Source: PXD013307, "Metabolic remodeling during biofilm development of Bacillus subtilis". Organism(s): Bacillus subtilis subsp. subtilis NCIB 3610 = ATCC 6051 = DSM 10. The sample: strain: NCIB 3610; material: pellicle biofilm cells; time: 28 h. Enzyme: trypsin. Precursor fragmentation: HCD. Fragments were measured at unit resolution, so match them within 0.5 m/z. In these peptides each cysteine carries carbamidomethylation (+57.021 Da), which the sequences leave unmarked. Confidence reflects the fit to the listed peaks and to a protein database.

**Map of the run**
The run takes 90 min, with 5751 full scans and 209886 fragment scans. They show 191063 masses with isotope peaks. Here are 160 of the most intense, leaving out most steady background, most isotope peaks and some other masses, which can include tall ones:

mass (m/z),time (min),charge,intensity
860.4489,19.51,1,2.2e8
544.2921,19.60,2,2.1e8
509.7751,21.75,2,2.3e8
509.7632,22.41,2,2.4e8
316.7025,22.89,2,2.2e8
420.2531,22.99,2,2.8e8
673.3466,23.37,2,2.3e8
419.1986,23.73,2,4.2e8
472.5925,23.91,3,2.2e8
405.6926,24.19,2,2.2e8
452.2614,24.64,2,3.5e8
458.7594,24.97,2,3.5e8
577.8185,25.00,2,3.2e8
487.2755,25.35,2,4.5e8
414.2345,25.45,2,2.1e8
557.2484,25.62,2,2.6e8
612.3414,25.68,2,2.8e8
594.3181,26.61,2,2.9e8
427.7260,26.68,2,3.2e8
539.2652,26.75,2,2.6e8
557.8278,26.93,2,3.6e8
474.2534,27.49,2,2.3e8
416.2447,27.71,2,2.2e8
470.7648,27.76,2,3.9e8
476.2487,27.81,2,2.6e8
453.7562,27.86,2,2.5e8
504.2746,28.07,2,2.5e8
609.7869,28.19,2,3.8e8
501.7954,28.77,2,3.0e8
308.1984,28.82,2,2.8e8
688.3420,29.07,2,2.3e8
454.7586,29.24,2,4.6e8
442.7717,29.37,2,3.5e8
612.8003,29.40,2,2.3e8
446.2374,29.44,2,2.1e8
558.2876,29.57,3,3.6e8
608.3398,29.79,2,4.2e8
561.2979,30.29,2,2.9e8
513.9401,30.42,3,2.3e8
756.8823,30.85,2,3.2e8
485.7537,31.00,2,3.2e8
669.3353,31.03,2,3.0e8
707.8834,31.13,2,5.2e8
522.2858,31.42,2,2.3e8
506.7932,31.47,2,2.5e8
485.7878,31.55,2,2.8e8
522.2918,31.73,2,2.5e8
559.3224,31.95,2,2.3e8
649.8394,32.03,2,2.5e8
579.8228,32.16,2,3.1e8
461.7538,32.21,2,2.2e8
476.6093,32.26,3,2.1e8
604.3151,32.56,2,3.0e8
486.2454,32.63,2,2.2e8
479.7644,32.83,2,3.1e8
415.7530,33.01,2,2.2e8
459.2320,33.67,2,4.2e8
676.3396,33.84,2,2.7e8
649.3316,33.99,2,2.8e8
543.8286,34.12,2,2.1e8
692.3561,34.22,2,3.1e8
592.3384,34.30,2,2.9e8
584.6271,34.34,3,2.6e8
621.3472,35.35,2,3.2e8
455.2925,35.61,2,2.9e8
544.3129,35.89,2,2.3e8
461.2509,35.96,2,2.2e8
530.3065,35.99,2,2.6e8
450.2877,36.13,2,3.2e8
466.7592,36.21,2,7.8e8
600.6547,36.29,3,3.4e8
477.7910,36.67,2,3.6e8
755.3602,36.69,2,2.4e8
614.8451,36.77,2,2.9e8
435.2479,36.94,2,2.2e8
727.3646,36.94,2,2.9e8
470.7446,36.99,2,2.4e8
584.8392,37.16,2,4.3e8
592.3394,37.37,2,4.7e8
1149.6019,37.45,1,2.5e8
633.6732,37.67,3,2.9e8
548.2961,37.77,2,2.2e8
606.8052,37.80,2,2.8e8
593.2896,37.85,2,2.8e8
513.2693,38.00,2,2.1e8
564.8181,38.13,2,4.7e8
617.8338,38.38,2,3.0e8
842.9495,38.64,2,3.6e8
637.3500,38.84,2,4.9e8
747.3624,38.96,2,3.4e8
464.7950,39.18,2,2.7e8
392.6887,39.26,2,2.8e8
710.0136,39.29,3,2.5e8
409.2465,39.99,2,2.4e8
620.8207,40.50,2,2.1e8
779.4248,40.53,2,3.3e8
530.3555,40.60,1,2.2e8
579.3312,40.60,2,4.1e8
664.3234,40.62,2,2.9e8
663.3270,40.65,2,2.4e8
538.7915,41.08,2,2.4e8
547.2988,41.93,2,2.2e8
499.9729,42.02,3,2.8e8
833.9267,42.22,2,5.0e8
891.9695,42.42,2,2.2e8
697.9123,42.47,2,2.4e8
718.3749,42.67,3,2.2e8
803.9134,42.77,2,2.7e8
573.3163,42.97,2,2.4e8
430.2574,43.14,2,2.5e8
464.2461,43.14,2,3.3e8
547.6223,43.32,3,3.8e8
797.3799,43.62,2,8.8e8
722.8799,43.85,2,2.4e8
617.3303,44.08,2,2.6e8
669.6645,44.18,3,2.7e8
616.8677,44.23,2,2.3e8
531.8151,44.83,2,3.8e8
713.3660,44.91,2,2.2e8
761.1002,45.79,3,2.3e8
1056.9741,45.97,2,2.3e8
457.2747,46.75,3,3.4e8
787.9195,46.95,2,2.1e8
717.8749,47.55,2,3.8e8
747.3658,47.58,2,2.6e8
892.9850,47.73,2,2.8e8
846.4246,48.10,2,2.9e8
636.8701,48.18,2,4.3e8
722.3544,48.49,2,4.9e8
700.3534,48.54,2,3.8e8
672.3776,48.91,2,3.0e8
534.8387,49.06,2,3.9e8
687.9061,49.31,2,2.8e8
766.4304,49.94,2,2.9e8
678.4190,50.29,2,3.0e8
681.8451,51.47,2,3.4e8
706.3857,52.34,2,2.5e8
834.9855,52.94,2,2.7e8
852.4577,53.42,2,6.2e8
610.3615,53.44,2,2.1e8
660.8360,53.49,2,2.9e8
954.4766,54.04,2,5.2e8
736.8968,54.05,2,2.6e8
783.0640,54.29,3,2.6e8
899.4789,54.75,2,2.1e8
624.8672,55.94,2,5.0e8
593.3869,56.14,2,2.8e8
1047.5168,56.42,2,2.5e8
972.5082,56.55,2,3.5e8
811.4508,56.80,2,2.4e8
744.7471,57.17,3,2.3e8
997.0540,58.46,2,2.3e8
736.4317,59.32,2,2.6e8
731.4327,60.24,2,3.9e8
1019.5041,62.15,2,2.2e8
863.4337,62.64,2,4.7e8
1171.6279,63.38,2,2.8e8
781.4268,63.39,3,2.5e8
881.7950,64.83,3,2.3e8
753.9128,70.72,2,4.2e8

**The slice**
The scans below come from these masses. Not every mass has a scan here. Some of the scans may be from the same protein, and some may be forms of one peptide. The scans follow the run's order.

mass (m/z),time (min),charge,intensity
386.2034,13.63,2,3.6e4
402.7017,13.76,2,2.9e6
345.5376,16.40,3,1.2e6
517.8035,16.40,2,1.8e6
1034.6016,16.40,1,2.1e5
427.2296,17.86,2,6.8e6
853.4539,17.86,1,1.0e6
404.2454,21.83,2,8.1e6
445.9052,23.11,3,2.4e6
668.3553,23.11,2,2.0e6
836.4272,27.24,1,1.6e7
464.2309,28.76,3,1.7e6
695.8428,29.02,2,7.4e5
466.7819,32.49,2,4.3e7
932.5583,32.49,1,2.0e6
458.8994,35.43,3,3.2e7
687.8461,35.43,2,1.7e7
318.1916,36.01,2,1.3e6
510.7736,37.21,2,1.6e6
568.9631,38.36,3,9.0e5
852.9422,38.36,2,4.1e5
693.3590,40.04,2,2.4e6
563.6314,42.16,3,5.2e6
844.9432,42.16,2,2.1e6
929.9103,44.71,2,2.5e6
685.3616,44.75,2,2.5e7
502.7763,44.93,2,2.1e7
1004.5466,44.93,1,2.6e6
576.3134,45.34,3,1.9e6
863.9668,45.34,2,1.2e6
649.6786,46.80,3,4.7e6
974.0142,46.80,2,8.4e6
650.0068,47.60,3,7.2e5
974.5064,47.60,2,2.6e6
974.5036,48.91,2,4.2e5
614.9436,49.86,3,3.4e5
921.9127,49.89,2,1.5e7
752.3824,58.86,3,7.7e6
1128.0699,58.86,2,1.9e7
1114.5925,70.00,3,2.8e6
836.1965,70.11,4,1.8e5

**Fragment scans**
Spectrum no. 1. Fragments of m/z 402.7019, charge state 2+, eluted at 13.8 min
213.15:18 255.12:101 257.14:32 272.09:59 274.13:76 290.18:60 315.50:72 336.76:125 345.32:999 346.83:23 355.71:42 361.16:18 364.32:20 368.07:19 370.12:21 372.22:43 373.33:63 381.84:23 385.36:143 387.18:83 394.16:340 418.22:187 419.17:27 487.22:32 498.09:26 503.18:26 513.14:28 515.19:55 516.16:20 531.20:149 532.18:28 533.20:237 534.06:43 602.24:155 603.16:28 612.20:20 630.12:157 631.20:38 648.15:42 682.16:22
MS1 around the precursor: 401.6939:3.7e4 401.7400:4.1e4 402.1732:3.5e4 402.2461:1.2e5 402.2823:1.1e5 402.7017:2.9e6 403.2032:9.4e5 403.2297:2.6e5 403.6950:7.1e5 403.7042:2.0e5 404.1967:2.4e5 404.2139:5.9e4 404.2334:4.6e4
Sequence: DRDGSVR
Chance of being right: 99%
Source protein: Uncharacterized aromatic compound monooxygenase YhjG (yhjG, O07561)
Annotation:
- 255.12: b2-NH3
- 257.14: y2-NH3
- 272.09: b2
- 274.13: y2
- 345.32: y6²⁺
- 361.16: y3
- 370.12: b3-NH3
- 387.18: b3
- 418.22: y4
- 419.17: y4 iso1
- 503.18: a5
- 513.14: b5-H2O
- 515.19: y5-H2O
- 531.20: b5
- 532.18: b5 iso1
- 533.20: y5
- 534.06: y5 iso1
- 602.24: a6
- 612.20: b6-H2O
- 630.12: b6
- 631.20: b6 iso1

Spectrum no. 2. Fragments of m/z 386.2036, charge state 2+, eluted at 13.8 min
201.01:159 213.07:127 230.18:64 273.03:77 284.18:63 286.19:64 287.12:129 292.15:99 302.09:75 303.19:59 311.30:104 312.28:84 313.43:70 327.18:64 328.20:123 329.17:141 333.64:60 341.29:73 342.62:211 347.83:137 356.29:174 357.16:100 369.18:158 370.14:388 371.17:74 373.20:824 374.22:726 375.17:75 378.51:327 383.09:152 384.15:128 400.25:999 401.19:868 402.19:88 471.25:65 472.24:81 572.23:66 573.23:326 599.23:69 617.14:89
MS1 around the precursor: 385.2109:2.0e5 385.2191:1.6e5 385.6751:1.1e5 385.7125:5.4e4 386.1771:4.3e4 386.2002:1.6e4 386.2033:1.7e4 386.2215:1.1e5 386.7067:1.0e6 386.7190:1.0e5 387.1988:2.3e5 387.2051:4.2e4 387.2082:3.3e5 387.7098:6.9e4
Sequence: no reliable match

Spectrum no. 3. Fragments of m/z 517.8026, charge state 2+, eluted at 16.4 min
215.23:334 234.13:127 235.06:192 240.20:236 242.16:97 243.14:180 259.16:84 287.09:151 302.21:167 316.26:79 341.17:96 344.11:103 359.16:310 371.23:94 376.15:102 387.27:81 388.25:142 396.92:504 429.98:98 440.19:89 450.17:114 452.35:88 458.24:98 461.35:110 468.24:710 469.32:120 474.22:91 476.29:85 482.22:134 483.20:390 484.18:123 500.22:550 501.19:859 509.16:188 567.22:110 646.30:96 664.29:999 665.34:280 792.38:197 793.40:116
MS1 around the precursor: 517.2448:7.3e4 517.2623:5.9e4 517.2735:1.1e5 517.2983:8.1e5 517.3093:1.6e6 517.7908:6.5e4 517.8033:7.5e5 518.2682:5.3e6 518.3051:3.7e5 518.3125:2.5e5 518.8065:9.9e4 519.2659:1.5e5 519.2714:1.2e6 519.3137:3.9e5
Sequence: LEKPVPHSK
Chance of being right: 99%
Source protein: Uncharacterized aromatic compound monooxygenase YhjG (yhjG, O07561)
Annotation:
- 234.13: y2
- 243.14: b2
- 371.23: b3 or y3
- 396.92: y7²⁺
- 440.19: a4
- 450.17: b4-H2O or y4-H2O
- 461.35: y8²⁺
- 468.24: y4 or b4
- 567.22: y5
- 646.30: b6-H2O or y6-H2O
- 664.29: y6
- 665.34: y6 iso1
- 792.38: y7
- 793.40: y7 iso1

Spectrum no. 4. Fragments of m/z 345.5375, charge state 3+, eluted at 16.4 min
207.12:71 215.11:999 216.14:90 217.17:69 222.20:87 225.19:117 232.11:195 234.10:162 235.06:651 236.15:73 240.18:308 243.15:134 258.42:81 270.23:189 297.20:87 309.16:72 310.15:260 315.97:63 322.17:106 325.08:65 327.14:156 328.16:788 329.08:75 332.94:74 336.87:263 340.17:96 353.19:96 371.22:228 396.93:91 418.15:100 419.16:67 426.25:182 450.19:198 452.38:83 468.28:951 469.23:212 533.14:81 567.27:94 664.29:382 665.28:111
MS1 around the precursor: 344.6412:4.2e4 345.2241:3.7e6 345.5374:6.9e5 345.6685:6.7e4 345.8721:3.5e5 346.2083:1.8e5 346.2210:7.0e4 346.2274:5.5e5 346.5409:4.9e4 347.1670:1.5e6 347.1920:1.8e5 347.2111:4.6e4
The same neutral mass as scan 3, in a different charge state and at about the same time. Shared peaks include that scan's b2, y2 and y7²⁺.
Sequence: LEKPVPHSK
Chance of being right: 99%
Source protein: Uncharacterized aromatic compound monooxygenase YhjG (yhjG, O07561)
Annotation:
- 215.11: a2
- 234.10: y2
- 235.06: y4²⁺ or b4²⁺
- 243.15: b2
- 353.19: b3-H2O or y3-H2O
- 371.22: y3 or b3
- 396.93: y7²⁺
- 450.19: y4-H2O or b4-H2O
- 468.28: y4 or b4
- 567.27: y5 or b5
- 664.29: y6 or b6

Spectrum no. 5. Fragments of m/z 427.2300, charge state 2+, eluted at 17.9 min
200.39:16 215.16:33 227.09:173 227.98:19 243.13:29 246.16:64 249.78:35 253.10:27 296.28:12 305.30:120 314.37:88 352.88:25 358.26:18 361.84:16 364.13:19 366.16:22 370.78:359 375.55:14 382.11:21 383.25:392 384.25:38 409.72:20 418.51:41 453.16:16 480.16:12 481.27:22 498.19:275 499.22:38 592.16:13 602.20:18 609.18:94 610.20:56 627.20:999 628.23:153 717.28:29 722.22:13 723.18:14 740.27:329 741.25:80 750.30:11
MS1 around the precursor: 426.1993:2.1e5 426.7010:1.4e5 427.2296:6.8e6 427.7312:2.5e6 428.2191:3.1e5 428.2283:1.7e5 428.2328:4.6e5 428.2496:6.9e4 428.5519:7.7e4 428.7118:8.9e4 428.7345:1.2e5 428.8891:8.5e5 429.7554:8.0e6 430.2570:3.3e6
Sequence: LLEDHAR
Chance of being right: 99%
Source protein: Uncharacterized aromatic compound monooxygenase YhjG (yhjG, O07561)
Annotation:
- 227.09: b2
- 246.16: y2
- 249.78: y4²⁺
- 305.30: y5-H2O²⁺
- 314.37: y5²⁺
- 366.16: y3-NH3
- 370.78: y6²⁺
- 383.25: y3
- 384.25: y3 iso1
- 481.27: y4-NH3
- 498.19: y4
- 499.22: y4 iso1
- 609.18: y5-H2O
- 627.20: y5
- 628.23: y5 iso1
- 740.27: y6
- 741.25: y6 iso1

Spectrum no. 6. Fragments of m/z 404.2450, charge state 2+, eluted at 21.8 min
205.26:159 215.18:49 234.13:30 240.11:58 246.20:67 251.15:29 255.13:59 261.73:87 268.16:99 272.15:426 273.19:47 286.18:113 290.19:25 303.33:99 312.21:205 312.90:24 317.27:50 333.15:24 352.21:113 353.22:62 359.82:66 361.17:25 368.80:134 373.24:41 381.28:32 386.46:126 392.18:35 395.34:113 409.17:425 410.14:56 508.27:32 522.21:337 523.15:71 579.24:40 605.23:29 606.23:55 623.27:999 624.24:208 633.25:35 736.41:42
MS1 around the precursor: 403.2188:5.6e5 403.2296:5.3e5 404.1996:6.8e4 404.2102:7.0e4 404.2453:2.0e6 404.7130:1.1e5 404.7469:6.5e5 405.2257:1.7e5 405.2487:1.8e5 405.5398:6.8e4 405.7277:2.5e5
Sequence: ALTLHPR
Chance of being right: 99%
Source protein: Uncharacterized aromatic compound monooxygenase YhjG (yhjG, O07561)
Annotation:
- 255.13: y2-NH3
- 261.73: y4²⁺
- 268.16: b3-H2O
- 272.15: y2
- 286.18: b3
- 303.33: y5-H2O²⁺
- 312.21: y5²⁺
- 368.80: y6²⁺
- 381.28: b4-H2O
- 392.18: y3-NH3
- 395.34: prec-H2O²⁺
- 409.17: y3
- 410.14: y3 iso1
- 508.27: a5
- 522.21: y4
- 523.15: y4 iso1
- 606.23: y5-NH3
- 623.27: y5
- 624.24: y5 iso1
- 633.25: b6
- 736.41: y6

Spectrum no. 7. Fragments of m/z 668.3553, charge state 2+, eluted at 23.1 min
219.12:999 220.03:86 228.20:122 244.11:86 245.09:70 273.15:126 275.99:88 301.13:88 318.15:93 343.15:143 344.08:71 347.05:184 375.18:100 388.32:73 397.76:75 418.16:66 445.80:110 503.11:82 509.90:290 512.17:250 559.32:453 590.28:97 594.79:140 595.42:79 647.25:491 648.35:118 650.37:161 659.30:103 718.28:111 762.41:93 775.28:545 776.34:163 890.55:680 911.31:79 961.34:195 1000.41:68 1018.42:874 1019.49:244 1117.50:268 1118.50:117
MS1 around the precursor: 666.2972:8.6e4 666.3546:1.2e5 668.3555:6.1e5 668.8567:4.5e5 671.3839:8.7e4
Sequence: FAVGADGAGSTVRK
Chance of being right: 99%
Source protein: Uncharacterized aromatic compound monooxygenase YhjG (yhjG, O07561)
Annotation:
- 219.12: b2
- 318.15: b3
- 347.05: a4
- 375.18: b4
- 388.32: y8²⁺
- 418.16: a5
- 445.80: y9²⁺
- 503.11: y4
- 509.90: y11²⁺
- 559.32: y12²⁺
- 590.28: y5
- 594.79: y13²⁺
- 647.25: y6
- 648.35: y6 iso1
- 659.30: prec-H2O²⁺
- 718.28: y7
- 775.28: y8
- 776.34: y8 iso1
- 890.55: y9
- 961.34: y10
- 1000.41: y11-H2O
- 1018.42: y11
- 1019.49: y11 iso1
- 1117.50: y12
- 1118.50: y12 iso1

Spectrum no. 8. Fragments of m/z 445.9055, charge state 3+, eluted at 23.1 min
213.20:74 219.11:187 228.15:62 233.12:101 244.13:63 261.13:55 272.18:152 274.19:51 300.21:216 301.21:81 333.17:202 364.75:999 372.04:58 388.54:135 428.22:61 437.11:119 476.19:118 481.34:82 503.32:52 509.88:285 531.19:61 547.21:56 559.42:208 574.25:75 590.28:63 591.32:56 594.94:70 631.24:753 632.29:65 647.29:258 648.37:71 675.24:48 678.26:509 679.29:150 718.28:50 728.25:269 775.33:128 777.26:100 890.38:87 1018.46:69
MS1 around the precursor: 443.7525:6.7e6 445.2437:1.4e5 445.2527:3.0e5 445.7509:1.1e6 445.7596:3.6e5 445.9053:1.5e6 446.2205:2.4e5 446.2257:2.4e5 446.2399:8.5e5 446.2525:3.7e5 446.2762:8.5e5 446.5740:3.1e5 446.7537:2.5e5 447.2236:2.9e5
Same neutral mass as scan 7, in a different charge state and at about the same time. Recurring here: scan 7's y7, y8, y8²⁺, y9, y11, y11²⁺, y12²⁺ and y13²⁺.
Sequence: FAVGADGAGSTVRK
Chance of being right: 99%
Source protein: Uncharacterized aromatic compound monooxygenase YhjG (yhjG, O07561)
Annotation:
- 219.11: b2
- 300.21: b3-H2O
- 364.75: b9-H2O²⁺
- 388.54: y8²⁺
- 428.22: b5-H2O
- 437.11: y9-NH3²⁺ or y9-H2O²⁺
- 481.34: y10²⁺
- 503.32: y4
- 509.88: y11²⁺
- 559.42: y12²⁺
- 590.28: y5
- 594.94: y13²⁺
- 647.29: y6
- 648.37: y6 iso1
- 718.28: y7
- 728.25: b9-H2O
- 775.33: y8
- 890.38: y9
- 1018.46: y11

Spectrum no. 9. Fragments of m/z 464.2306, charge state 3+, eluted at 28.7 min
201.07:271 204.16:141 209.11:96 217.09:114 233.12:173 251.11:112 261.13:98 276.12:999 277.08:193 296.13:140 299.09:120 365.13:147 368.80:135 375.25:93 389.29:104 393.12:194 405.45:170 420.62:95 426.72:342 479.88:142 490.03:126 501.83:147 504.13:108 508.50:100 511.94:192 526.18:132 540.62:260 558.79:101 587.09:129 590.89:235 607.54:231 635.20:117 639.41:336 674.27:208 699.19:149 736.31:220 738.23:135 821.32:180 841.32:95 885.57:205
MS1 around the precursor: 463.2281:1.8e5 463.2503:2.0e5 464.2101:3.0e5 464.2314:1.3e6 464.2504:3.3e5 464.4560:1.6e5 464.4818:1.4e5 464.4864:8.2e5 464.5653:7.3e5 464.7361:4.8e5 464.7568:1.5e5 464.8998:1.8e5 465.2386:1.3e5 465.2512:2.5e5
Sequence: IPTGHFSM(ox)LDTR
Chance of being right: 99%
Source protein: Uncharacterized aromatic compound monooxygenase YhjG (yhjG, O07561)
Annotation:
- 276.12: y2
- 426.72: y11³⁺
- 504.13: y4
- 511.94: y8²⁺
- 540.62: y9²⁺
- 590.89: y10²⁺
- 639.41: y11²⁺
- 738.23: y6

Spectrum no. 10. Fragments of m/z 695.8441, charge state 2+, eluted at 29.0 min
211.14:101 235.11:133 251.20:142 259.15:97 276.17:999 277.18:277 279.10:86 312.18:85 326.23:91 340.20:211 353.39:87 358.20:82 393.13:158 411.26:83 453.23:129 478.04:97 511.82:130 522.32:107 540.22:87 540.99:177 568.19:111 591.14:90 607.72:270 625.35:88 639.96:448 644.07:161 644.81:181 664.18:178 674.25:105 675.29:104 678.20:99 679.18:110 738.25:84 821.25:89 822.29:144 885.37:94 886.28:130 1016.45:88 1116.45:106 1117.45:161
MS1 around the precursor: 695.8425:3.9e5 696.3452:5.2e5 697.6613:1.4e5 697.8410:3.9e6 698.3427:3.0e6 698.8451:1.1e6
Same neutral mass as scan 9, in a different charge state and at about the same time. The peaks in common include scan 9's y2, y6, y8²⁺ and y9²⁺.
Sequence: IPTGHFSM(ox)LDTR
Chance of being right: 99%
Source protein: Uncharacterized aromatic compound monooxygenase YhjG (yhjG, O07561)
Annotation:
- 211.14: b2
- 259.15: y2-NH3
- 276.17: y2
- 312.18: b3
- 511.82: y8²⁺
- 540.22: y9²⁺
- 738.25: y6
- 885.37: y7

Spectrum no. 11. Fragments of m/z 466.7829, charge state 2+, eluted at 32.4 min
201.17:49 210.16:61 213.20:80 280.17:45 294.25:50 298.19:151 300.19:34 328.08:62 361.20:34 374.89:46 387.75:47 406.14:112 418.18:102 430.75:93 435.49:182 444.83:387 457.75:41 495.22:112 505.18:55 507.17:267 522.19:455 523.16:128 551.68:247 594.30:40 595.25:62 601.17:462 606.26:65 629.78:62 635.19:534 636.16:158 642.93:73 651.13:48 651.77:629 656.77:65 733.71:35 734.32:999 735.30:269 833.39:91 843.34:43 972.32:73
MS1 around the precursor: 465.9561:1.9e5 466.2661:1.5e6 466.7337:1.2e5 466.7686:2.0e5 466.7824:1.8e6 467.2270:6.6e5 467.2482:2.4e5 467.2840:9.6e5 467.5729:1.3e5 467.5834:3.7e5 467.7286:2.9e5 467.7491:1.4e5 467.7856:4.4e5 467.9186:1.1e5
Sequence: VVVISPYR
Chance of being right: 99%
Source protein: Uncharacterized aromatic compound monooxygenase YhjG (yhjG, O07561)
Annotation:
- 280.17: b3-H2O
- 298.19: b3
- 418.18: y3-NH3
- 457.75: prec-H2O²⁺
- 505.18: y4-NH3
- 522.19: y4
- 523.16: y4 iso1
- 595.25: b6
- 635.19: y5
- 636.16: y5 iso1
- 734.32: y6
- 735.30: y6 iso1
- 833.39: y7

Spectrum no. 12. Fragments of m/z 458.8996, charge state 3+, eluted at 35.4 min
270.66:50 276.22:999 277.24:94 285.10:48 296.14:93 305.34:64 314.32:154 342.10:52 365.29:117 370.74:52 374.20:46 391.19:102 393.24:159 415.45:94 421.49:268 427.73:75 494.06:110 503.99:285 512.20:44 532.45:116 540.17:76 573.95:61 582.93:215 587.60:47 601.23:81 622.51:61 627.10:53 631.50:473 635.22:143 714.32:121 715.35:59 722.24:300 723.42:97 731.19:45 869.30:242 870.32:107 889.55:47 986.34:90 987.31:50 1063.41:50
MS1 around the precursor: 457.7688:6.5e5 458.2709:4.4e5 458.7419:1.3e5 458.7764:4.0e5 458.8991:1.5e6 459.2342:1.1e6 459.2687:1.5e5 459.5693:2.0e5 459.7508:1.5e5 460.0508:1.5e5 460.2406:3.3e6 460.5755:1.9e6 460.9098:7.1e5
Compared with scan 9, this peptide measures about 15.99 Da lighter. The peaks in common include that scan's y2. Moved by the same mass, divided by the ion's charge: scan 9's y6 to 722.24, y9²⁺ to 532.45, y10²⁺ to 582.93, y11²⁺ to 631.50, y11³⁺ to 421.49.
Sequence: IPTGHFSMLDTR
Chance of being right: 99%
Source protein: Uncharacterized aromatic compound monooxygenase YhjG (yhjG, O07561)
Annotation:
- 276.22: y2
- 370.74: b7²⁺
- 374.20: y3-NH3
- 391.19: y3
- 421.49: y11³⁺
- 503.99: y8²⁺ or y4
- 532.45: y9²⁺
- 582.93: y10²⁺
- 601.23: b11²⁺
- 631.50: y11²⁺
- 635.22: y5
- 722.24: y6
- 723.42: y6 iso1
- 869.30: y7
- 870.32: y7 iso1
- 1063.41: y9

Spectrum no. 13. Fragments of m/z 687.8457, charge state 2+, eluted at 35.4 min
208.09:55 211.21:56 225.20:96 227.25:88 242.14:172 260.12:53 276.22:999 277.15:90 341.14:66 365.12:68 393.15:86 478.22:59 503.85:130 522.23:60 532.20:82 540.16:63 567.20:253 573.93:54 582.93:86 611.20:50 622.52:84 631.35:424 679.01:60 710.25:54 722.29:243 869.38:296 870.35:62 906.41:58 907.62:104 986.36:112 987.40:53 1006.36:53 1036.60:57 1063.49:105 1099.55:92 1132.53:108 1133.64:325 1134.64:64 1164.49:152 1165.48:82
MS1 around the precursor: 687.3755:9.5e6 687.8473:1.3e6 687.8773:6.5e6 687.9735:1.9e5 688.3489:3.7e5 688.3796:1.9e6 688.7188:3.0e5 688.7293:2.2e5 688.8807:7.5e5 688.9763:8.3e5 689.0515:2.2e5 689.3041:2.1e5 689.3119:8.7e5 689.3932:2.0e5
Same neutral mass as scan 12, at another charge and at about the same time. Shared peaks include scan 12's y2, y6, y7, y9, y9²⁺, y10²⁺ and y11²⁺.
Sequence: IPTGHFSMLDTR
Chance of being right: 99%
Source protein: Uncharacterized aromatic compound monooxygenase YhjG (yhjG, O07561)
Annotation:
- 211.21: b2
- 276.22: y2
- 341.14: a4
- 478.22: a5
- 503.85: y8²⁺
- 532.20: y9²⁺
- 573.93: y10-H2O²⁺
- 582.93: y10²⁺
- 631.35: y11²⁺
- 679.01: prec-H2O²⁺
- 722.29: y6
- 869.38: y7
- 870.35: y7 iso1
- 1006.36: y8
- 1063.49: y9
- 1099.55: b10
- 1164.49: y10
- 1165.48: y10 iso1

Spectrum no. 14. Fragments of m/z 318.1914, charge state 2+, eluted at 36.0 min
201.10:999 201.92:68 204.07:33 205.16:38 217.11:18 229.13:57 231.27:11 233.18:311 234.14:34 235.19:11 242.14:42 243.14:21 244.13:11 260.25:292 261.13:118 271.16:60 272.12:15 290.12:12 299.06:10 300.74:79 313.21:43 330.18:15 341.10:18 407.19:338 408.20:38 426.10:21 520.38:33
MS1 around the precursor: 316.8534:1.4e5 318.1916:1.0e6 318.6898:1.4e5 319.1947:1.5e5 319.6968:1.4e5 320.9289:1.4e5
Sequence: unidentified

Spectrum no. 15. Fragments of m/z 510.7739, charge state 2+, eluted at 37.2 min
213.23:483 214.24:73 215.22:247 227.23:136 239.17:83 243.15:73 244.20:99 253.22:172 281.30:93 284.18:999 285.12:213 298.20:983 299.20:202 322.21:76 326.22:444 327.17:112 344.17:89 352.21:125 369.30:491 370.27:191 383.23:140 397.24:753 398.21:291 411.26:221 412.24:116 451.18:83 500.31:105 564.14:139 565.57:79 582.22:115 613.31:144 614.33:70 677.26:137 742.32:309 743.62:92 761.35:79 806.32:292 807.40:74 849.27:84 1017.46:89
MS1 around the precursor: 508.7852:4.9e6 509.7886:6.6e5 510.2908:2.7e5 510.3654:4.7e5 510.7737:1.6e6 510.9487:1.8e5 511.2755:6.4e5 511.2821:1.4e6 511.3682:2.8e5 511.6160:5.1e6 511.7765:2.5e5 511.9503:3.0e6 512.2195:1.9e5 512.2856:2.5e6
Sequence: TLELLEM(ox)R
Chance of being right: 90%
Source protein: Uncharacterized aromatic compound monooxygenase YhjG (yhjG, O07561)
Annotation:
- 215.22: b2
- 322.21: y2
- 326.22: b3-H2O
- 344.17: b3
- 451.18: y3
- 564.14: y4
- 677.26: y5
- 806.32: y6
- 807.40: y6 iso1

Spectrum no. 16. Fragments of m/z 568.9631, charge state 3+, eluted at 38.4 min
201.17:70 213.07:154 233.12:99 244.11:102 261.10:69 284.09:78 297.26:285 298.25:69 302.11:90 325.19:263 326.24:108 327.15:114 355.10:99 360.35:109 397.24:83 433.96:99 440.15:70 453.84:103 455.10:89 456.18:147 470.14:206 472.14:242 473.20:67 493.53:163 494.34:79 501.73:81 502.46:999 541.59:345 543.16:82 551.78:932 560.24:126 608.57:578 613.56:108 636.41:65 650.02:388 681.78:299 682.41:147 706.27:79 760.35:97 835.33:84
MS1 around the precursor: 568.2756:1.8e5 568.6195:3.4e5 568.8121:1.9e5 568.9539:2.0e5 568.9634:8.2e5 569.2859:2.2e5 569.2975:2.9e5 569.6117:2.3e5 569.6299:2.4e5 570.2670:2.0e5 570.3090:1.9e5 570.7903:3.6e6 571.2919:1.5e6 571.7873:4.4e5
Sequence: EGGVM(ox)IVPLSPDRYR
Chance of being right: 99%
Source protein: Uncharacterized aromatic compound monooxygenase YhjG (yhjG, O07561)
Annotation:
- 244.11: b3
- 325.19: b4-H2O
- 397.24: y6²⁺
- 453.84: y7²⁺
- 455.10: y11³⁺
- 472.14: b5-H2O
- 473.20: b5-H2O iso1
- 502.46: y8²⁺
- 551.78: y9²⁺
- 608.57: y10²⁺
- 681.78: y11²⁺
- 706.27: y5
- 760.35: y13²⁺

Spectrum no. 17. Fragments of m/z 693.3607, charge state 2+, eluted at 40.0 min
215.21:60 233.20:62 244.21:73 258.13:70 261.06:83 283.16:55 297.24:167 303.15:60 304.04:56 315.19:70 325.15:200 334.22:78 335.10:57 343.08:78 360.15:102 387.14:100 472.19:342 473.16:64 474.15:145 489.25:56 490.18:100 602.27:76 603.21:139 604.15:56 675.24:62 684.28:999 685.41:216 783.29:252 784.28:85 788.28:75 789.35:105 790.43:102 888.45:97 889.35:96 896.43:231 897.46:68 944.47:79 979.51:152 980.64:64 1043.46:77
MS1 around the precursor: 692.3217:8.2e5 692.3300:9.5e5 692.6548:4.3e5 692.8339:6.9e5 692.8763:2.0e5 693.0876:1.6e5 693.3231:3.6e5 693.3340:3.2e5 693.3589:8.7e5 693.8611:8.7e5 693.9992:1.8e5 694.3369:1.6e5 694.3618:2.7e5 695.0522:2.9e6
Sequence: EGGVM(ox)IVPLSPDR
Chance of being right: 99%
Source protein: Uncharacterized aromatic compound monooxygenase YhjG (yhjG, O07561)
Annotation:
- 244.21: b3
- 315.19: a4
- 325.15: b4-H2O
- 343.08: b4
- 387.14: y3
- 472.19: b5-H2O
- 473.16: b5-H2O iso1
- 474.15: y4
- 490.18: b5
- 603.21: b6
- 604.15: b6 iso1
- 783.29: y7
- 784.28: y7 iso1
- 896.43: y8
- 897.46: y8 iso1
- 1043.46: y9

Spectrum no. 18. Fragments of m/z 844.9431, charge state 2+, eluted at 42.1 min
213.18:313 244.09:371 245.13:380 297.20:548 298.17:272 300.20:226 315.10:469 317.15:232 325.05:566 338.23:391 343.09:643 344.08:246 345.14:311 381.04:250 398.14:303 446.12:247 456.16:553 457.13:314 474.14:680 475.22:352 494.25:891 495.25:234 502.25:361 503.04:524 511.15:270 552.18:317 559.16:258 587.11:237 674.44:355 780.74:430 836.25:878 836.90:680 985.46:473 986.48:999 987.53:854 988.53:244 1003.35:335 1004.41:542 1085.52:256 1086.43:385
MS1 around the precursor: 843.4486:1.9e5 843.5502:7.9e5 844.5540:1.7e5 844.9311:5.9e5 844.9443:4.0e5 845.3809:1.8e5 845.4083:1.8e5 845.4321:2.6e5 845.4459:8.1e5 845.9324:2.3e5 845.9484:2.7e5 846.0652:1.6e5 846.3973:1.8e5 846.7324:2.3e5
Sequence: EGGVMIVPLSPDRYR
Chance of being right: 99%
Source protein: Uncharacterized aromatic compound monooxygenase YhjG (yhjG, O07561)
Annotation:
- 244.09: b3
- 315.10: a4
- 325.05: b4-H2O
- 338.23: y2
- 343.09: b4
- 446.12: a5
- 456.16: b5-H2O
- 474.14: b5
- 494.25: y3
- 495.25: y3 iso1
- 502.25: y8²⁺
- 559.16: a6
- 587.11: b6
- 836.25: prec-H2O²⁺
- 1003.35: y8
- 1085.52: y9-NH3

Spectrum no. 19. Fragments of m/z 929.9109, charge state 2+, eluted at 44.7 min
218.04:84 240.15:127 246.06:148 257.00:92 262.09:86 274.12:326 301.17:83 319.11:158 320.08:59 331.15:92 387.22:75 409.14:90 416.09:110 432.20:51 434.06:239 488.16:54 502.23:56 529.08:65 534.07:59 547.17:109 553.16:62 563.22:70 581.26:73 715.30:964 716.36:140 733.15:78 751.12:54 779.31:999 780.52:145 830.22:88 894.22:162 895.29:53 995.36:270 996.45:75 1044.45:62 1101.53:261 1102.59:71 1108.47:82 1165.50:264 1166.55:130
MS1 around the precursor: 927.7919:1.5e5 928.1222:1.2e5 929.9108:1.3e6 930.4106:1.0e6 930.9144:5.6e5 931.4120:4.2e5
Sequence: ICGTDFGLTDPSWM(ox)SR
Chance of being right: 99%
Source protein: Uncharacterized aromatic compound monooxygenase YhjG (yhjG, O07561)
Annotation:
- 246.06: a2
- 262.09: y2
- 274.12: b2
- 331.15: b3
- 409.14: y3
- 432.20: b4
- 529.08: b5-H2O
- 547.17: b5
- 733.15: b7-H2O
- 779.31: y6
- 894.22: y7
- 895.29: y7 iso1
- 995.36: y8
- 996.45: y8 iso1
- 1108.47: y9
- 1165.50: y10
- 1166.55: y10 iso1

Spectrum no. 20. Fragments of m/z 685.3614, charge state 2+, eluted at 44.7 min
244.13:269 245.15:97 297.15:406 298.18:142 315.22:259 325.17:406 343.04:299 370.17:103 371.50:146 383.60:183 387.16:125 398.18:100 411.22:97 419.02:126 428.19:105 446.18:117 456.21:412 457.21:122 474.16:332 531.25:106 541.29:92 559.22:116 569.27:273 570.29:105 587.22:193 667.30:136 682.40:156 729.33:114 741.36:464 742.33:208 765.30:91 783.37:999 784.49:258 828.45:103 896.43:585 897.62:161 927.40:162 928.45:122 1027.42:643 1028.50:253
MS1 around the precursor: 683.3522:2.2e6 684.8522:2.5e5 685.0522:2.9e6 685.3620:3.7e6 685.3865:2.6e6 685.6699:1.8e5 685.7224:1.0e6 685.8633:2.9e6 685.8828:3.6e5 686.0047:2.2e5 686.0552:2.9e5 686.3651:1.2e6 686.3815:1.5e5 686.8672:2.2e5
Relative to scan 17, this peptide measures about 16.00 Da lighter. Recurring here: that scan's b3, b4, y3, y7 and y8. Shifted by that mass: that scan's y9 to 1027.42.
Sequence: EGGVMIVPLSPDR
Chance of being right: 99%
Source protein: Uncharacterized aromatic compound monooxygenase YhjG (yhjG, O07561)
Annotation:
- 244.13: b3
- 325.17: b4-H2O
- 343.04: b4
- 370.17: y3-NH3
- 387.16: y3
- 446.18: a5
- 456.21: b5-H2O or y4-H2O
- 474.16: y4 or b5
- 559.22: a6
- 569.27: y5-H2O or b6-H2O
- 587.22: y5 or b6
- 667.30: y6-NH3
- 765.30: b8-H2O
- 783.37: y7
- 784.49: y7 iso1
- 896.43: y8
- 897.62: y8 iso1
- 1027.42: y9
- 1028.50: y9 iso1

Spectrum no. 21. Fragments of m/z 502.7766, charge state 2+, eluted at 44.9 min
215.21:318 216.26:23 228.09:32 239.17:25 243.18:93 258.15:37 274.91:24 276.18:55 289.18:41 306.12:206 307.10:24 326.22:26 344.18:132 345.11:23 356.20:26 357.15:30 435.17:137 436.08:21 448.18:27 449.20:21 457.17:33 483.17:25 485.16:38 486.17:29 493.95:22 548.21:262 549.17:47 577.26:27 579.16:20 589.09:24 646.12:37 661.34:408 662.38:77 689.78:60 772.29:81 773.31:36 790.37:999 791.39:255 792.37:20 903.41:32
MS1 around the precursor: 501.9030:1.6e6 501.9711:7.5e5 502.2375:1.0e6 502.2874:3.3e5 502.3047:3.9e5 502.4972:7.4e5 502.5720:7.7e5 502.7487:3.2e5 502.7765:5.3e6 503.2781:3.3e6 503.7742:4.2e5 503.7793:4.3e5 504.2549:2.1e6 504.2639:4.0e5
Against scan 15, the neutral mass is about 15.99 Da lighter. The peaks in common include scan 15's b2 and b3. Moved by the same mass: that scan's y2 to 306.12, y3 to 435.17, y4 to 548.21, y5 to 661.34, y6 to 790.37.
Sequence: TLELLEMR
Chance of being right: 99%
Source protein: Uncharacterized aromatic compound monooxygenase YhjG (yhjG, O07561)
Annotation:
- 215.21: b2
- 289.18: y2-NH3
- 306.12: y2
- 326.22: b3-H2O
- 344.18: b3
- 435.17: y3
- 436.08: y3 iso1
- 457.17: b4
- 548.21: y4
- 549.17: y4 iso1
- 661.34: y5
- 662.38: y5 iso1
- 772.29: y6-H2O
- 790.37: y6
- 791.39: y6 iso1
- 903.41: y7

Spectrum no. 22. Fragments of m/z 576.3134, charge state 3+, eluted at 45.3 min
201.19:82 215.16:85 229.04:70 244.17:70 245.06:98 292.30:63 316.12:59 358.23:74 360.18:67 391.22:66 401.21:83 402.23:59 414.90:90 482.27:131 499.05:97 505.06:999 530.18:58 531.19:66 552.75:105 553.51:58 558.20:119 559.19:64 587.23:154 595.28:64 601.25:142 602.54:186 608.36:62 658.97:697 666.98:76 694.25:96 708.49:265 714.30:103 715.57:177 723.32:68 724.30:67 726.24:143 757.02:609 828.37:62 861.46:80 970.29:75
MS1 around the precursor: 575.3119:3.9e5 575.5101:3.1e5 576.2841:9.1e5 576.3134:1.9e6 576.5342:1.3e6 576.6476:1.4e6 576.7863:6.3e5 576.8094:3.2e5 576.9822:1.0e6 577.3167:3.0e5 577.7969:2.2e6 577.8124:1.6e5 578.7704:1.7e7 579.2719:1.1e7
Sequence: DVPVTEEELKADLLR
Chance of being right: 99%
Source protein: Uncharacterized aromatic compound monooxygenase YhjG (yhjG, O07561)
Annotation:
- 201.19: y3²⁺
- 215.16: b2
- 358.23: y6²⁺
- 401.21: y3
- 414.90: y7²⁺
- 505.06: y13³⁺
- 587.23: y5
- 608.36: y10²⁺
- 658.97: y11²⁺
- 708.49: y12²⁺
- 715.57: y6
- 757.02: y13²⁺
- 828.37: y7

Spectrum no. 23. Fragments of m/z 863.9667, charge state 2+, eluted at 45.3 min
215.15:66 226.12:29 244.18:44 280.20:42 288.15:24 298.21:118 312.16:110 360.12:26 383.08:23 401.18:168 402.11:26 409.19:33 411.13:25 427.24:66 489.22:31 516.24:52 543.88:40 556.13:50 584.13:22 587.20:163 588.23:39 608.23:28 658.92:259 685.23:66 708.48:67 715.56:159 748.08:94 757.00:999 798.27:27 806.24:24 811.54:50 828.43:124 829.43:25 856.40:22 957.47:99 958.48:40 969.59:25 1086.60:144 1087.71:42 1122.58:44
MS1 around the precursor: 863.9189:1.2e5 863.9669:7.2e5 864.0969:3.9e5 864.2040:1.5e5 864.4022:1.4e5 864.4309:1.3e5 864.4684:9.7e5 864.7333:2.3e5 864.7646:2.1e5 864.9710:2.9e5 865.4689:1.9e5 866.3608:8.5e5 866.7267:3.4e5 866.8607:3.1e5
The same neutral mass as scan 22, at another charge and at about the same time. The peaks in common include that scan's y3, y5, y6, y7, y10²⁺, y11²⁺, y12²⁺ and y13²⁺.
Sequence: DVPVTEEELKADLLR
Chance of being right: 99%
Source protein: Uncharacterized aromatic compound monooxygenase YhjG (yhjG, O07561)
Annotation:
- 215.15: b2
- 288.15: y2
- 312.16: b3
- 401.18: y3
- 402.11: y3 iso1
- 411.13: b4
- 516.24: y4
- 543.88: y9²⁺
- 587.20: y5
- 588.23: y5 iso1
- 608.23: y10²⁺
- 658.92: y11²⁺
- 708.48: y12²⁺
- 715.56: y6
- 748.08: y13-H2O²⁺
- 757.00: y13²⁺
- 811.54: y7-NH3
- 828.43: y7
- 829.43: y7 iso1
- 957.47: y8
- 958.48: y8 iso1
- 1086.60: y9
- 1087.71: y9 iso1
- 1122.58: b10-H2O

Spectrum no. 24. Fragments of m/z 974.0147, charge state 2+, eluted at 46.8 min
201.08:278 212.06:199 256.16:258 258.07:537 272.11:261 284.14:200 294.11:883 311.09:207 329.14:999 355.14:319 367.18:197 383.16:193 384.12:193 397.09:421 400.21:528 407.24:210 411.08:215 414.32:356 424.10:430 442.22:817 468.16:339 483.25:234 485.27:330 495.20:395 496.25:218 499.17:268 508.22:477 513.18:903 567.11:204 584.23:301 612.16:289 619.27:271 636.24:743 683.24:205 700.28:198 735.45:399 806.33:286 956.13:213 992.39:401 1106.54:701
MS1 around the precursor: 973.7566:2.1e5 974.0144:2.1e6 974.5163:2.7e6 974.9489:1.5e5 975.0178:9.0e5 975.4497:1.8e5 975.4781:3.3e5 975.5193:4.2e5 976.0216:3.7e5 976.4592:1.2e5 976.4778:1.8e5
Sequence: GAEALAVTQNGEAVQTIFK
Chance of being right: 99%
Source protein: Uncharacterized aromatic compound monooxygenase YhjG (yhjG, O07561)
Annotation:
- 258.07: b3
- 294.11: y2
- 311.09: b4-H2O
- 329.14: b4
- 407.24: y3
- 424.10: b5-H2O
- 442.22: b5
- 495.20: b6-H2O
- 508.22: y4
- 513.18: b6
- 584.23: a7
- 612.16: b7
- 619.27: y5-NH3
- 636.24: y5
- 735.45: y6
- 806.33: y7
- 992.39: y9
- 1106.54: y10

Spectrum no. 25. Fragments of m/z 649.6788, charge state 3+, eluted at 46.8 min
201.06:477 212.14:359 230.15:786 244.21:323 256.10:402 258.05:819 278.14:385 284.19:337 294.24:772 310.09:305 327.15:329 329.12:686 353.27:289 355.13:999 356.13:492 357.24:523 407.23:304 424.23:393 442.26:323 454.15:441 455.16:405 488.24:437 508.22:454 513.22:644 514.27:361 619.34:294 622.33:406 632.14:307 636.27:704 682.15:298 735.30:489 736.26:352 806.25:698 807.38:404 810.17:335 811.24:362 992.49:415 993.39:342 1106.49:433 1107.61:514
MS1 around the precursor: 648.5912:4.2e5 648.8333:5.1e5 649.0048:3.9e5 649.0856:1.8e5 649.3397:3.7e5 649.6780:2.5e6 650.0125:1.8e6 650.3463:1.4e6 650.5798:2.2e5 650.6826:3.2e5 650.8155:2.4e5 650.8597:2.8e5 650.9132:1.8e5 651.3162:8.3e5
The same neutral mass as scan 24, at another charge and at about the same time. Recurring here: that scan's b6, y2, y3, y4, y5, y6, y9 and y10.
Sequence: GAEALAVTQNGEAVQTIFK
Chance of being right: 99%
Source protein: Uncharacterized aromatic compound monooxygenase YhjG (yhjG, O07561)
Annotation:
- 258.05: b3
- 294.24: y2
- 329.12: b4
- 407.23: y3
- 442.26: b5
- 508.22: y4
- 513.22: b6
- 619.34: y5-NH3
- 636.27: y5
- 735.30: y6
- 810.17: y15²⁺
- 992.49: y9
- 1106.49: y10

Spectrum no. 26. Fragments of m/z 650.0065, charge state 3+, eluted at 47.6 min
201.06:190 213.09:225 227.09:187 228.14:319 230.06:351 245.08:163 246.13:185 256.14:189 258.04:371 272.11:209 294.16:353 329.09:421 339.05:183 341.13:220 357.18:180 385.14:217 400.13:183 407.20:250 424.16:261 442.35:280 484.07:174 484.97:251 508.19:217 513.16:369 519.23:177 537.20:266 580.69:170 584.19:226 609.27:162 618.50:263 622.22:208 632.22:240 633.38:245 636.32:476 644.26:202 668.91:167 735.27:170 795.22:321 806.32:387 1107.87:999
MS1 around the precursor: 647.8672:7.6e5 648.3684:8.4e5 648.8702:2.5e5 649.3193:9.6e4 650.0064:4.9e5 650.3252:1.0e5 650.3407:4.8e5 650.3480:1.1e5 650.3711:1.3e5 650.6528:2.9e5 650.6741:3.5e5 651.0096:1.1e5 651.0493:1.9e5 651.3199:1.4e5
Sequence: GAEALAVTENGEAVQTIFK
Chance of being right: 99%
Source protein: Uncharacterized aromatic compound monooxygenase YhjG (yhjG, O07561) (or a close relative)
Annotation:
- 230.06: a3
- 258.04: b3
- 294.16: y2
- 329.09: b4
- 357.18: b8²⁺
- 407.20: y3
- 424.16: b5-H2O
- 508.19: y4
- 513.16: b6
- 609.27: y11-H2O²⁺
- 618.50: y11²⁺
- 636.32: y5
- 644.26: prec-H2O³⁺
- 668.91: y12²⁺
- 735.27: y6
- 806.32: y7

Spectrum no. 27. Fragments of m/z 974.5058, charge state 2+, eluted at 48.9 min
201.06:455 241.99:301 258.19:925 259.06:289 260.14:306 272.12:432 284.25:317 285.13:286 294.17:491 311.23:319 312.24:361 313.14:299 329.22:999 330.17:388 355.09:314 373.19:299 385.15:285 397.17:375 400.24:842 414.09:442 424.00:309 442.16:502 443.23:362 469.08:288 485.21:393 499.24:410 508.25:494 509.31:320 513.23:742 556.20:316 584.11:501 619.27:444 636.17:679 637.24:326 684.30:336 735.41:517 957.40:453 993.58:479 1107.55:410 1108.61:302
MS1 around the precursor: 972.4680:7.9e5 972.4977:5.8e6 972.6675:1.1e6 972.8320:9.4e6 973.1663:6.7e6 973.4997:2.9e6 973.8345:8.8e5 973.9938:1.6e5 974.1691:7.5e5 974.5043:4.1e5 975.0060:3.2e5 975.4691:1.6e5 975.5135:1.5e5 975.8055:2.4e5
The same neutral mass as scan 26, in a different charge state. The peaks in common include scan 26's b3, b4, b6, y2, y4 and y6.
Sequence: GAEALAVTENGEAVQTIFK
Chance of being right: 90%
Source protein: Uncharacterized aromatic compound monooxygenase YhjG (yhjG, O07561) (or a close relative)
Annotation:
- 258.19: b3
- 294.17: y2
- 329.22: b4
- 442.16: b5
- 485.21: a6
- 508.25: y4
- 513.23: b6
- 735.41: y6

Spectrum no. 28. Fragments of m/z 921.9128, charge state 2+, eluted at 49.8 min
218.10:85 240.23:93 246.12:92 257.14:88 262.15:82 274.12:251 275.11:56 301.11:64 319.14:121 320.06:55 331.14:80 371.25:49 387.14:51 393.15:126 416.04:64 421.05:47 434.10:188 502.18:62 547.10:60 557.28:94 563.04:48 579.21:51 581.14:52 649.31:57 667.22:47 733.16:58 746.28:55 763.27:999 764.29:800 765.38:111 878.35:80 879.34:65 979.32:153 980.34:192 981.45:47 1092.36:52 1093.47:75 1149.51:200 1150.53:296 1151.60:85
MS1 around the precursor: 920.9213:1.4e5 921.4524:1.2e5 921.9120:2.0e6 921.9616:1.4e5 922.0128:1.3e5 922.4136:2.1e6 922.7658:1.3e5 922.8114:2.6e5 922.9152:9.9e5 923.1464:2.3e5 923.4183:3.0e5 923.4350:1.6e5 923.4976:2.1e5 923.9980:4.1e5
Relative to scan 19, this peptide measures about 16.00 Da lighter. Shared peaks include that scan's b2, b3, b5 and y2. Shifted by that mass: that scan's y3 to 393.15, y6 to 763.27, y7 to 878.35, y8 to 979.32, y9 to 1092.36.
Sequence: ICGTDFGLTDPSWMSR
Chance of being right: 99%
Source protein: Uncharacterized aromatic compound monooxygenase YhjG (yhjG, O07561)
Annotation:
- 246.12: a2
- 262.15: y2
- 274.12: b2
- 331.14: b3
- 393.15: y3
- 547.10: b5
- 579.21: y4
- 733.16: b7-H2O
- 746.28: y6-NH3
- 763.27: y6
- 878.35: y7
- 979.32: y8
- 1092.36: y9
- 1149.51: y10

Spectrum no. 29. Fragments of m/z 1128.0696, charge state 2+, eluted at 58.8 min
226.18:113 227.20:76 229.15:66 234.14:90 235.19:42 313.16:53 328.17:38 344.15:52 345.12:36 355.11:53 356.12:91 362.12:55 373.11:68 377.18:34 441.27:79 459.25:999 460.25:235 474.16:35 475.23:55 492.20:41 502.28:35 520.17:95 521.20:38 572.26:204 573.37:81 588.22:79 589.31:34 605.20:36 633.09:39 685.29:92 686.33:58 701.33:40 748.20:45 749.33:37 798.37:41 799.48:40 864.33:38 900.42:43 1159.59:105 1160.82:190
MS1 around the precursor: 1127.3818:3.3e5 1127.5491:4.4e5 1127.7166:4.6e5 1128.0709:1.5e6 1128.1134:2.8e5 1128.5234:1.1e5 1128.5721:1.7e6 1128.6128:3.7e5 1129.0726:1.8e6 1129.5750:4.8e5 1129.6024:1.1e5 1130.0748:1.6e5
Sequence: LDFSGLDTSCPYTLLLPQSK
Chance of being right: 99%
Source protein: Uncharacterized aromatic compound monooxygenase YhjG (yhjG, O07561)
Annotation:
- 229.15: b2
- 234.14: y2
- 344.15: y3-H2O
- 362.12: y3
- 441.27: y4-H2O
- 459.25: y4
- 460.25: y4 iso1
- 492.20: a5
- 502.28: b5-H2O
- 520.17: b5
- 521.20: b5 iso1
- 572.26: y5
- 573.37: y5 iso1
- 605.20: a6
- 633.09: b6
- 685.29: y6
- 748.20: b7
- 798.37: y7
- 1159.59: y10

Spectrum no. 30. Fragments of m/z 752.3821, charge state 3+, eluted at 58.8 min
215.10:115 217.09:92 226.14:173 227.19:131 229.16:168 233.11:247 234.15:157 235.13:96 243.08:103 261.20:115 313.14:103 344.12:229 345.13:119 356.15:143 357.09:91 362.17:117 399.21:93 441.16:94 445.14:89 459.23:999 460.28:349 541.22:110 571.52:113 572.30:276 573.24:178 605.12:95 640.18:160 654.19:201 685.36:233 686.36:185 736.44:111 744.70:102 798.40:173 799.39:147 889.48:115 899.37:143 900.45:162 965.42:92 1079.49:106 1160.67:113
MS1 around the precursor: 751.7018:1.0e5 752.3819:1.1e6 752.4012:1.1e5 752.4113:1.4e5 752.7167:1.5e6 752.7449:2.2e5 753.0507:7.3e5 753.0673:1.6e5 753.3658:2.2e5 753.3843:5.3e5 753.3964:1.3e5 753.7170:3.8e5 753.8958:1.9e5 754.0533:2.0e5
The same neutral mass as scan 29, at another charge and at about the same time. The peaks in common include scan 29's b2, y2, y3, y4, y5, y6 and y7.
Sequence: LDFSGLDTSCPYTLLLPQSK
Chance of being right: 90%
Source protein: Uncharacterized aromatic compound monooxygenase YhjG (yhjG, O07561)
Annotation:
- 217.09: y2-NH3
- 229.16: b2
- 234.15: y2
- 344.12: y3-H2O
- 362.17: y3
- 445.14: b4-H2O
- 459.23: y4
- 460.28: y4 iso1
- 572.30: y5
- 685.36: y6
- 798.40: y7
- 899.37: b16²⁺ or y8

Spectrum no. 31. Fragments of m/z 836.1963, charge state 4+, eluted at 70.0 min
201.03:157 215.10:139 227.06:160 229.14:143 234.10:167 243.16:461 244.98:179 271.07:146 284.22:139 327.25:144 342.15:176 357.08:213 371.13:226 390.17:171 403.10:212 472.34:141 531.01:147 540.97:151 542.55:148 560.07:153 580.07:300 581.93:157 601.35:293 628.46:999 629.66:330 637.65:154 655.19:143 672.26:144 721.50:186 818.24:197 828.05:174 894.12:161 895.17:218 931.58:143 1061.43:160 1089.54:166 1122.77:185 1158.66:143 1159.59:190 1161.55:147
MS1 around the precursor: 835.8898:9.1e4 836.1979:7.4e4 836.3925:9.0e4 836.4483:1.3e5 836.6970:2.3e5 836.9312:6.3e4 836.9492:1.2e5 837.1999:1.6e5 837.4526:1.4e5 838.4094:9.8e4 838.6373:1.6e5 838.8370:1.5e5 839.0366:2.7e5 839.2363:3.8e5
Sequence: IEFPGTDSTVTAALGDVVLLSPPPSGVLSLCTK
Chance of being right: 60%
Competing matches: something unlisted - 40%
Source protein: Uncharacterized aromatic compound monooxygenase YhjG (yhjG, O07561), if the peptide is right
Annotation:
- 215.10: a2
- 243.16: b2
- 390.17: b3
- 580.07: y11²⁺
- 628.46: y12²⁺
- 721.50: y6
- 1061.43: y10
- 1158.66: y11

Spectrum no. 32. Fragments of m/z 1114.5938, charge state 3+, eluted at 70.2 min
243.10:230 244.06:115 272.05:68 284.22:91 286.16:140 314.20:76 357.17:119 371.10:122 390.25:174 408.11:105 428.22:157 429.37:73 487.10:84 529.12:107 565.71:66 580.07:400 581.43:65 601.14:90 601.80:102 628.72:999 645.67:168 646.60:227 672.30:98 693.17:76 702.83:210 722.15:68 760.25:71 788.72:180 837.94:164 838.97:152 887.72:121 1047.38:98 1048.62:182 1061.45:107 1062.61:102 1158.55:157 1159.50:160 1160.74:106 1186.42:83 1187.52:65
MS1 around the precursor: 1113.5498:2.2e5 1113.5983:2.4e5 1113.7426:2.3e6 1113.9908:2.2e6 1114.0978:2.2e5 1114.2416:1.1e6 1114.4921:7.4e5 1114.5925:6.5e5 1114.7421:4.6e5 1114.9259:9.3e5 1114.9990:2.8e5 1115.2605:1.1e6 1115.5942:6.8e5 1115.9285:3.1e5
Sequence: IEFPGTDSTVTAALGDVVLLSPPPSGVLSLCTK
Chance of being right: 90%
Source protein: Uncharacterized aromatic compound monooxygenase YhjG (yhjG, O07561)
Annotation:
- 243.10: b2
- 390.25: b3
- 408.11: y3
- 487.10: b4
- 580.07: y11²⁺
- 628.72: y12²⁺
- 760.25: b7
- 788.72: b16²⁺
- 837.94: b17²⁺
- 887.72: b18²⁺
- 1047.38: b10
- 1061.45: y10
- 1158.55: y11

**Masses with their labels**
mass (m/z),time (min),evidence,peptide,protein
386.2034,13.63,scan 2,no label,-
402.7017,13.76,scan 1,DRDGSVR,yhjG
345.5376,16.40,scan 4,LEKPVPHSK,yhjG
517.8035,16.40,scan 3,LEKPVPHSK,yhjG
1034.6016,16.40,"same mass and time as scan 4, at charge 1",LEKPVPHSK,yhjG
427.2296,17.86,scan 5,LLEDHAR,yhjG
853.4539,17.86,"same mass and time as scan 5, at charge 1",LLEDHAR,yhjG
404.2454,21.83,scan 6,ALTLHPR,yhjG
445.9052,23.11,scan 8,FAVGADGAGSTVRK,yhjG
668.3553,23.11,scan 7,FAVGADGAGSTVRK,yhjG
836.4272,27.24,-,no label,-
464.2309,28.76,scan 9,IPTGHFSM(ox)LDTR,yhjG
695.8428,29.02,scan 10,IPTGHFSM(ox)LDTR,yhjG
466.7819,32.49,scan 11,VVVISPYR,yhjG
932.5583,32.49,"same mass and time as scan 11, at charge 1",VVVISPYR,yhjG
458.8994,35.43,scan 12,IPTGHFSMLDTR,yhjG
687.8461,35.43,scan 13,IPTGHFSMLDTR,yhjG
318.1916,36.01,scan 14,no label,-
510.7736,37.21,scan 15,TLELLEM(ox)R,yhjG
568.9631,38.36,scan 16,EGGVM(ox)IVPLSPDRYR,yhjG
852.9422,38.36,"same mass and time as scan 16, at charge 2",EGGVM(ox)IVPLSPDRYR,yhjG
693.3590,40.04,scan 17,EGGVM(ox)IVPLSPDR,yhjG
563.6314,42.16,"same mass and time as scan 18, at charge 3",EGGVMIVPLSPDRYR,yhjG
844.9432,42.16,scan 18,EGGVMIVPLSPDRYR,yhjG
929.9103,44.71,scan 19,ICGTDFGLTDPSWM(ox)SR,yhjG
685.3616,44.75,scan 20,EGGVMIVPLSPDR,yhjG
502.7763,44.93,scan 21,TLELLEMR,yhjG
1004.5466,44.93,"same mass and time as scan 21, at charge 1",TLELLEMR,yhjG
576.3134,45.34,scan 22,DVPVTEEELKADLLR,yhjG
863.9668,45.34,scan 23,DVPVTEEELKADLLR,yhjG
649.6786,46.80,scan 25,GAEALAVTQNGEAVQTIFK,yhjG
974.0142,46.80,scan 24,GAEALAVTQNGEAVQTIFK,yhjG
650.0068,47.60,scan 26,GAEALAVTENGEAVQTIFK,yhjG (or a close relative)
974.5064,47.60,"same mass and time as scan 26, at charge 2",GAEALAVTENGEAVQTIFK,yhjG (or a close relative)
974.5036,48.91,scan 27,GAEALAVTENGEAVQTIFK,yhjG (or a close relative)
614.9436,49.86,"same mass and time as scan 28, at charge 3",ICGTDFGLTDPSWMSR,yhjG
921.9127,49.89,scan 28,ICGTDFGLTDPSWMSR,yhjG
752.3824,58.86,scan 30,LDFSGLDTSCPYTLLLPQSK,yhjG
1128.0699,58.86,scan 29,LDFSGLDTSCPYTLLLPQSK,yhjG
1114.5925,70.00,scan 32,IEFPGTDSTVTAALGDVVLLSPPPSGVLSLCTK,yhjG
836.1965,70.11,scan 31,IEFPGTDSTVTAALGDVVLLSPPPSGVLSLCTK (uncertain),"yhjG, if the peptide is right"

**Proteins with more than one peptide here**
- Scans 1, 3, 4, 5, 6, 7, 8, 9, 10, 11, 12, 13, 15, 16, 17, 18, 19, 20, 21, 22, 23, 24, 25, 26, 27, 28, 29, 30 and 32: 16 peptides of Uncharacterized aromatic compound monooxygenase YhjG (yhjG, O07561). These scans cover residues 36-59, 72-103, 107-113, 122-147, 153-166, 170-225 and 231-261 of its 499 residues. 1 of the peptides could also come from a close relative. Scan 31 may belong here too.